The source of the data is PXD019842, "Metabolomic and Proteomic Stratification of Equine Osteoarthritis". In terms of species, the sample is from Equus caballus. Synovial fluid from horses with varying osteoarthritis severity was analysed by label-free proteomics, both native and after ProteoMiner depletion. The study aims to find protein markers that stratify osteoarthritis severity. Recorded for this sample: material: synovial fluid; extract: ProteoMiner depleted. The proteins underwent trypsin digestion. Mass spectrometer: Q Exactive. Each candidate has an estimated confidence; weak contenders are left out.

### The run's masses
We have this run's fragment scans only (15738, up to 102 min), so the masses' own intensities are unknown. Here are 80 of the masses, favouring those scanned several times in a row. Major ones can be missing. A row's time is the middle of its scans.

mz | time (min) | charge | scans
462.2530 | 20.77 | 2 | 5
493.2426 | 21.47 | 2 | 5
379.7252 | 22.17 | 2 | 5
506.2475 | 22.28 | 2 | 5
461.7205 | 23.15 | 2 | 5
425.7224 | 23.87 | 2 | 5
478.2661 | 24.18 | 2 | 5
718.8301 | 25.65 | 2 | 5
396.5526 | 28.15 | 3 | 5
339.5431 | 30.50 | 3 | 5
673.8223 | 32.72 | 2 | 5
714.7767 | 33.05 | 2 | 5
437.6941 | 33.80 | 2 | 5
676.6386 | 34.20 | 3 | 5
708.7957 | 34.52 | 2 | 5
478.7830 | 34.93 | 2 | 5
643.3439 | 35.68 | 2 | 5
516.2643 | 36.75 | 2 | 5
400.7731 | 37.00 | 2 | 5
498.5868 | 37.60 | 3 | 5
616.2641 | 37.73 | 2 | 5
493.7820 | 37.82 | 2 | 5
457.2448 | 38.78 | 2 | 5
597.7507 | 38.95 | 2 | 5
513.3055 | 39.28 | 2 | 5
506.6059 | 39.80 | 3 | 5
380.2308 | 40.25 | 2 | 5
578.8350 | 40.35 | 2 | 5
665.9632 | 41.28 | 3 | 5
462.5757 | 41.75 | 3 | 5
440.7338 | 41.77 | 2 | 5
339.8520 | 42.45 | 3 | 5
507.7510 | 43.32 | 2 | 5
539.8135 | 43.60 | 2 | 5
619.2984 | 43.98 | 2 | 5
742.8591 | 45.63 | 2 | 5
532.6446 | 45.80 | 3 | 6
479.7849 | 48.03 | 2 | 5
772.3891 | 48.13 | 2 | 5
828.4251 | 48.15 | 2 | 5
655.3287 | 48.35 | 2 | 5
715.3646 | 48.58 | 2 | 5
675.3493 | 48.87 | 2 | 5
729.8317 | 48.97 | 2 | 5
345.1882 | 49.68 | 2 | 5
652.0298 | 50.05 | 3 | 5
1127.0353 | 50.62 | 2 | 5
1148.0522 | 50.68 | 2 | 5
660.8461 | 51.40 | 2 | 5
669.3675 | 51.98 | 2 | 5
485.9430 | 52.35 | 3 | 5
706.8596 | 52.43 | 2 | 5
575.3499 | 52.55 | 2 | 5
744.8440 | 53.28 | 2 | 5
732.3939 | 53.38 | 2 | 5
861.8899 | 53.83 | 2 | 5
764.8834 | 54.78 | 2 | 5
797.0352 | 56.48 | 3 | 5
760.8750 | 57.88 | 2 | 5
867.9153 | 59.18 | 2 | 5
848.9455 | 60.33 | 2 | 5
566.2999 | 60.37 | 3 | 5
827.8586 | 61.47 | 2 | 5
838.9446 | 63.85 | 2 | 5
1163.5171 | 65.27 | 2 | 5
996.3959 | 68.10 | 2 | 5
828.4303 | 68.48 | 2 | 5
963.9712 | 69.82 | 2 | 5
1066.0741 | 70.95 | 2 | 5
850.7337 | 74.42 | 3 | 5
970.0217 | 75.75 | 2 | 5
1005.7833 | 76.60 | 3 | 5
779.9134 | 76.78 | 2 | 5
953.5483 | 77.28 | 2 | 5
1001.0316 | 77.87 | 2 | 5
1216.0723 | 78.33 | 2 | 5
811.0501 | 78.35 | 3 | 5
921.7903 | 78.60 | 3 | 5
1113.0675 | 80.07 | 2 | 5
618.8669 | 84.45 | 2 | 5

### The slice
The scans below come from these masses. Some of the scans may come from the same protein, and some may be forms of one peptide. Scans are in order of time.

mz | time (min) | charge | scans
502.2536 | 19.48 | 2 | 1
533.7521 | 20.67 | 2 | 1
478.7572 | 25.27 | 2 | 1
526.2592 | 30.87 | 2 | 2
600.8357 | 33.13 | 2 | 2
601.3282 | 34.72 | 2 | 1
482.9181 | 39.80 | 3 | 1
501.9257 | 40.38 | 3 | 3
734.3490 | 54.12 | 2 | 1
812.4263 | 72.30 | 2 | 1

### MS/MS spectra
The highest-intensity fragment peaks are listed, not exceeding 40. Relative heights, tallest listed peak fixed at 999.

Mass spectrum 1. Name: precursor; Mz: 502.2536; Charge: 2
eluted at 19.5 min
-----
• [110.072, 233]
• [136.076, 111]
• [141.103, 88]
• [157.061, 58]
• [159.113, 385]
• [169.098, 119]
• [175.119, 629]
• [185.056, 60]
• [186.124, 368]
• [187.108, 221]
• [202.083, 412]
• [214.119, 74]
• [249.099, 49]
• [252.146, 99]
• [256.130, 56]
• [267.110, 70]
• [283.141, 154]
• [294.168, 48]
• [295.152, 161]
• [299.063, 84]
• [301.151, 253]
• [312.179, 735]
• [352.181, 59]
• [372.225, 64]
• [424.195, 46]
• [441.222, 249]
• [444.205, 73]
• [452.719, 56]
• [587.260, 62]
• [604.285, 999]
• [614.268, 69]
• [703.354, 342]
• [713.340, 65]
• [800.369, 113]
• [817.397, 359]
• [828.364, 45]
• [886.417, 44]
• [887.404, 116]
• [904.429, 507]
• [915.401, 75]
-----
Call: VSNVYEHR
Confidence: 0.99
Lower-ranked matches: nothing close
Matched peaks:
- 110.07: immonium H
- 136.08: immonium Y
- 159.11: a2
- 169.10: b2-H2O
- 175.12: y1
- 186.12: internal-NV-CO
- 187.11: b2
- 202.08: internal-SN
- 214.12: internal-NV
- 249.10: internal-EH-H2O
- 267.11: internal-EH
- 283.14: b3-H2O
- 294.17: y2-H2O
- 295.15: y2-NH3
- 301.15: b3
- 312.18: y2
- 352.18: y5++
- 424.20: y3-NH3
- 441.22: y3
- 444.21: y7-NH3++
- 452.72: y7++
- 587.26: y4-NH3
- 604.29: y4
- 703.35: y5
- 800.37: y6-NH3
- 817.40: y6
- 886.42: y7-H2O
- 887.40: y7-NH3
- 904.43: y7

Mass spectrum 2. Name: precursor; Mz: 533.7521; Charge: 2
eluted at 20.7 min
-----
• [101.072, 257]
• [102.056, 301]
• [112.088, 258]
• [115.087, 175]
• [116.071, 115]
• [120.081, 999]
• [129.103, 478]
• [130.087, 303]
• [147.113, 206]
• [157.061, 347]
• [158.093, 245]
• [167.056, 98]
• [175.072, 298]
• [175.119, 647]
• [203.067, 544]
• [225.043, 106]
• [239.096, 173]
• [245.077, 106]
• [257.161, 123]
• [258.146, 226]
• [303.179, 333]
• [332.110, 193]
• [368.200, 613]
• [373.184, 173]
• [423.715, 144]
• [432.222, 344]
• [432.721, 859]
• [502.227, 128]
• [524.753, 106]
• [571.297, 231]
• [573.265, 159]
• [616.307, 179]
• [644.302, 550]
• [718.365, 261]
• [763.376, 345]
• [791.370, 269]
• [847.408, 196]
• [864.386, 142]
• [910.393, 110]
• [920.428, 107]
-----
Call: SDEFREGAR
Confidence: 0.99
Lower-ranked matches: nothing close
Matched peaks:
- 102.06: immonium E
- 112.09: immonium R-NH3
- 120.08: immonium F
- 158.09: y1-NH3
- 175.07: a2
- 175.12: y1
- 203.07: b2
- 245.08: internal-DE
- 303.18: y3
- 332.11: b3
- 368.20: y6++
- 423.72: y7-H2O++
- 432.22: y4
- 432.72: y7++
- 571.30: y5-NH3
- 718.37: y6-NH3
- 847.41: y7-NH3

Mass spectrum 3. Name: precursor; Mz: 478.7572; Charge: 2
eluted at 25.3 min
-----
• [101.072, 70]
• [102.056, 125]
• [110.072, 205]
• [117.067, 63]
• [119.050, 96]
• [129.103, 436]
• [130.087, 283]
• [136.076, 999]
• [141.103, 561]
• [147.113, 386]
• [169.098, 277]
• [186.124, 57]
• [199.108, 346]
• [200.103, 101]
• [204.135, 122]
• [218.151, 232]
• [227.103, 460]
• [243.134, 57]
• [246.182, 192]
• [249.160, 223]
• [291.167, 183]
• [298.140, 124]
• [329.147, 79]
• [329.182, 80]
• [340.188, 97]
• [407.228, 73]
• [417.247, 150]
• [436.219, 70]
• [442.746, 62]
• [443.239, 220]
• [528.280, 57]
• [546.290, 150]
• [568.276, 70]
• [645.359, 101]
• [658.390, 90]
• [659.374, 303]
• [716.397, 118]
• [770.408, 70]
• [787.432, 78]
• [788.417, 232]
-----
Call: APELQ[Deamidated]AQAK
Confidence: 0.98
Lower-ranked matches: nothing close
Matched peaks:
- 101.07: immonium Q
- 102.06: immonium E
- 129.10: y1-H2O
- 130.09: y1-NH3
- 141.10: a2
- 147.11: y1
- 169.10: b2
- 218.15: y2
- 298.14: b3
- 329.15: internal-Q[Deamidated]AQ
- 329.18: y3-NH3
- 340.19: internal-PEL
- 417.25: y4
- 443.24: y8++
- 546.29: y5
- 659.37: y6
- 770.41: y7-H2O
- 788.42: y7

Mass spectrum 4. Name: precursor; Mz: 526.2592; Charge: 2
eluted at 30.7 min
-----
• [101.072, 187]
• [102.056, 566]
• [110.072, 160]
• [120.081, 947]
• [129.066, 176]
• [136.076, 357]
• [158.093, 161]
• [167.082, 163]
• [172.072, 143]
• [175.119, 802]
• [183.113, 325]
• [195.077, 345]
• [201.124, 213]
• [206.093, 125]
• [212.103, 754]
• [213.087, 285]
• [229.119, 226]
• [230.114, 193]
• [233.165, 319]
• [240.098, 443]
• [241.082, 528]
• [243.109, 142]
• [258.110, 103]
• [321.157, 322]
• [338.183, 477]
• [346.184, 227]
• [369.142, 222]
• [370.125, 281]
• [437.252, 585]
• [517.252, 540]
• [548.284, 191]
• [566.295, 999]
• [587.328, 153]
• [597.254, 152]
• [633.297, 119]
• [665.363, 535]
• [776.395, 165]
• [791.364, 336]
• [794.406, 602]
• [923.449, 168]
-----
Call: unknown

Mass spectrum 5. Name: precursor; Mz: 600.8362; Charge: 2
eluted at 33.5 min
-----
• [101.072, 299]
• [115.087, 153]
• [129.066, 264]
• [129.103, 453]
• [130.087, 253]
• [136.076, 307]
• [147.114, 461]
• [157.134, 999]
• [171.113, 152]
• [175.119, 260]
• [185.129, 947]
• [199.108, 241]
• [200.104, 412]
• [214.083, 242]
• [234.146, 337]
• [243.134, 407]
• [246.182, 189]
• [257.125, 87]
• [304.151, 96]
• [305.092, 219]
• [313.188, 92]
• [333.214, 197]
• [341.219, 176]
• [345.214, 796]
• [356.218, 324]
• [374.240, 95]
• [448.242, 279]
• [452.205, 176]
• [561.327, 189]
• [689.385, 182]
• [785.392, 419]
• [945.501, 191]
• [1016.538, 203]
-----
Call: LAAGAQQIDVSK
Confidence: 0.99
Lower-ranked matches: nothing close
Matched peaks:
- 101.07: immonium Q
- 129.07: internal-AG
- 129.10: y1-H2O
- 130.09: y1-NH3
- 147.11: y1
- 157.13: a2
- 185.13: b2
- 200.10: internal-AQ
- 234.15: y2
- 257.13: internal-QQ
- 313.19: b4
- 333.21: y3
- 448.24: y4
- 561.33: y5
- 689.39: y6
- 945.50: y9
- 1016.54: y10

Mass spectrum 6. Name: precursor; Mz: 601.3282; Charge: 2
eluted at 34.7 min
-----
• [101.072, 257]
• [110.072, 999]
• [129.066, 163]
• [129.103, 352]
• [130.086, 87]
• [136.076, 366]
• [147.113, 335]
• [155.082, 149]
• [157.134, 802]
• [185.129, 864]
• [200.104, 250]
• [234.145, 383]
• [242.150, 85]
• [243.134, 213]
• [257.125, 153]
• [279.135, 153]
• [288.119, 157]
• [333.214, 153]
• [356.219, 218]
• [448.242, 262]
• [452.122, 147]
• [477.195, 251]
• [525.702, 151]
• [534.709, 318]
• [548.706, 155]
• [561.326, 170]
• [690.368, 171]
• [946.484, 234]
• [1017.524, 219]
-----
Against scan 5, this peptide measures about 0.98 Da heavier. Shared peaks include scan 5's b2, y1, y2, y3, y4 and y5. Moved by the same mass: scan 5's y6 to 690.37, y9 to 946.48, y10 to 1017.52.
Call: LAAGAQQ[Deamidated]IDVSK
Confidence: 0.95
Lower-ranked matches: nothing close
Matched peaks:
- 101.07: immonium Q
- 129.07: internal-AG
- 129.10: y1-H2O
- 130.09: y1-NH3
- 147.11: y1
- 157.13: a2
- 185.13: b2
- 200.10: internal-AQ
- 234.15: y2
- 243.13: internal-Q[Deamidated]I
- 257.13: internal-GAQ
- 333.21: y3
- 448.24: y4
- 561.33: y5
- 690.37: y6
- 946.48: y9
- 1017.52: y10

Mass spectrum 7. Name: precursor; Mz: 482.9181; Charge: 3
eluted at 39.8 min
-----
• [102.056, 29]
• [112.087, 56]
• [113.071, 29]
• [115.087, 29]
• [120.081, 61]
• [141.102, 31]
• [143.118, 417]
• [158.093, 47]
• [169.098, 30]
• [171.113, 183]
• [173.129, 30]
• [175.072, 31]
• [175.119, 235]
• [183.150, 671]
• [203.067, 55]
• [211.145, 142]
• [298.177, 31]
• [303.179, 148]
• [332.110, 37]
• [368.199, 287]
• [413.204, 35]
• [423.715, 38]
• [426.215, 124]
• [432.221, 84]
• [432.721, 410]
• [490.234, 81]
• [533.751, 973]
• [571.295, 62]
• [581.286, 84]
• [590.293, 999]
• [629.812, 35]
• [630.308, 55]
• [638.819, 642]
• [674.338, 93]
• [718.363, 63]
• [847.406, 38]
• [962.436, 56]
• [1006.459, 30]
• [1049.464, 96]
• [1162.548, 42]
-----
Compared with scan 2, the neutral mass is about 380.24 Da heavier. Shared peaks include that scan's y1, y3, y4, y6++ and y7++.
Call: VAPLSDEFREGAR
Confidence: 0.99
Lower-ranked matches: nothing close
Matched peaks:
- 102.06: immonium E
- 112.09: immonium R-NH3
- 120.08: immonium F
- 141.10: internal-AP-CO
- 143.12: a2
- 158.09: y1-NH3
- 169.10: internal-AP
- 171.11: b2
- 175.07: internal-SD-CO
- 175.12: y1
- 183.15: internal-PL-CO
- 203.07: internal-SD
- 211.15: internal-PL
- 298.18: internal-PLS
- 303.18: y3
- 332.11: internal-SDE
- 368.20: y6++
- 413.20: internal-PLSD
- 423.72: y7-H2O++
- 426.22: y11+++
- 432.22: y4
- 432.72: y7++
- 490.23: y8++
- 533.75: y9++
- 571.30: y5-NH3
- 581.29: y10-H2O++
- 590.29: y10++
- 629.81: y11-H2O++
- 630.31: y11-NH3++
- 638.82: y11++
- 674.34: y12++
- 718.36: y6-NH3
- 847.41: y7-NH3
- 962.44: y8-NH3
- 1049.46: y9-NH3
- 1162.55: y10-NH3

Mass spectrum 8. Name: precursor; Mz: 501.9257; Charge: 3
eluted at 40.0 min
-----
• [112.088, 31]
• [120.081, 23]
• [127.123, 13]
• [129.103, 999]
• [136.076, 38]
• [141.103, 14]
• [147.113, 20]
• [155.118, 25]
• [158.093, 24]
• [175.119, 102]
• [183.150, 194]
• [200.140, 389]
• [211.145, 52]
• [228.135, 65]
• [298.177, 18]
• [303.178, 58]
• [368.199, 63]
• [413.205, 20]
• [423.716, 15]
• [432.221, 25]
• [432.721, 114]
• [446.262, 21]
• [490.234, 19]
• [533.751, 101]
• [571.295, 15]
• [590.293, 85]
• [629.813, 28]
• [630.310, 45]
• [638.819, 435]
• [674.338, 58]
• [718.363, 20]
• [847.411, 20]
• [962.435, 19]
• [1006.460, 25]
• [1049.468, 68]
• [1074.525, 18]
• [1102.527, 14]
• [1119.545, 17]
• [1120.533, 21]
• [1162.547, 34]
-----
Compared with scan 7, this peptide measures about 57.02 Da heavier. The peaks in common include that scan's y4, y6++, y7++, y8++, y9++, y10++, y11++ and y12++. Shifted by that mass: scan 7's b2 to 228.14.
Call: [Carbamidomethyl]-VAPLSDEFREGAR
Confidence: 0.90
Lower-ranked matches: nothing close
Matched peaks:
- 112.09: immonium R-NH3
- 120.08: immonium F
- 129.10: a1
- 158.09: y1-NH3
- 175.12: y1
- 183.15: internal-PL-CO
- 200.14: a2
- 211.15: internal-PL
- 228.14: b2
- 298.18: internal-PLS
- 303.18: y3
- 368.20: y6++
- 413.21: internal-PLSD
- 423.72: y7-H2O++
- 432.22: y4
- 432.72: y7++
- 490.23: y8++
- 533.75: y9++
- 571.30: y5-NH3
- 590.29: y10++
- 629.81: b11++
- 630.31: y11-NH3++
- 638.82: y11++
- 674.34: y12++
- 718.36: y6-NH3
- 847.41: y7-NH3
- 962.44: y8-NH3
- 1049.47: y9-NH3
- 1162.55: y10-NH3

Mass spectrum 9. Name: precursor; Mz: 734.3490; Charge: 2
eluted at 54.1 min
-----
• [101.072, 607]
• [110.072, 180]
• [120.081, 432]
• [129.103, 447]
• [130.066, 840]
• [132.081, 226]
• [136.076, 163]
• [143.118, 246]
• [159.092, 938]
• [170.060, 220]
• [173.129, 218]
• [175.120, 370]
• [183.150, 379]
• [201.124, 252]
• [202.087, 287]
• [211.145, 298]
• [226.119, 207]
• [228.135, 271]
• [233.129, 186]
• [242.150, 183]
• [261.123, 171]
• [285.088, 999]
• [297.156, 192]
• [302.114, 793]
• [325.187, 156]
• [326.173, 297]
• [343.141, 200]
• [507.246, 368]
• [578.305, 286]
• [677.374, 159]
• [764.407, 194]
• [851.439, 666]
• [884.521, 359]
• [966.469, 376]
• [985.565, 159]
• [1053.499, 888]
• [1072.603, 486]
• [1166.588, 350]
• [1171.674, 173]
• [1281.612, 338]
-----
Call: WDISDSSVQQFR
Confidence: 0.99
Lower-ranked matches: nothing close
Matched peaks:
- 101.07: immonium Q
- 120.08: immonium F
- 159.09: immonium W
- 175.12: y1
- 302.11: b2
- 578.31: y4
- 677.37: y5
- 764.41: y6
- 851.44: y7
- 966.47: y8
- 1053.50: y9
- 1166.59: y10
- 1281.61: y11

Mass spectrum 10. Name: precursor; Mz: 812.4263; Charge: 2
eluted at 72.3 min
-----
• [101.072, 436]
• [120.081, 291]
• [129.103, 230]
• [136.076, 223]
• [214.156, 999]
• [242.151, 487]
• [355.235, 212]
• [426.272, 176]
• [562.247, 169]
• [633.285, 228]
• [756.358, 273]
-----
Call: [Carbamidomethyl]-ALLAYAFALAGDQDK
Confidence: 0.40
Lower-ranked matches: something unlisted [0.60]
Matched peaks:
- 101.07: a1
- 120.08: immonium F
- 129.10: y1-H2O
- 136.08: immonium Y
- 214.16: a2
- 242.15: b2
- 355.24: b3
- 426.27: b4
- 562.25: y5
- 633.29: y6

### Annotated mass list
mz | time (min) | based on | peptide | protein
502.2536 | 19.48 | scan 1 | VSNVYEHR | FETUB
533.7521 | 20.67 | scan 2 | SDEFREGAR | APOA1
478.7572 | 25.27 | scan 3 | APELQ[Deamidated]AQAK | APOA2
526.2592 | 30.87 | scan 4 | unknown | -
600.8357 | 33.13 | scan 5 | LAAGAQQIDVSK | PLG
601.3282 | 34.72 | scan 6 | LAAGAQQ[Deamidated]IDVSK | PLG
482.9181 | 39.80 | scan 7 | VAPLSDEFREGAR | APOA1
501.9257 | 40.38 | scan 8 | [Carbamidomethyl]-VAPLSDEFREGAR | APOA1
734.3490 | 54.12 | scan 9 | WDISDSSVQQFR | COL14A1
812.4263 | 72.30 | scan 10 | [Carbamidomethyl]-ALLAYAFALAGDQDK (only a guess) | A2M, if the peptide is right

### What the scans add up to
- Scans 2, 7 and 8: 2 peptides of Apolipoprotein A-I (APOA1, A0A3Q2KK07). These scans cover residues 120-132 of its 244 residues.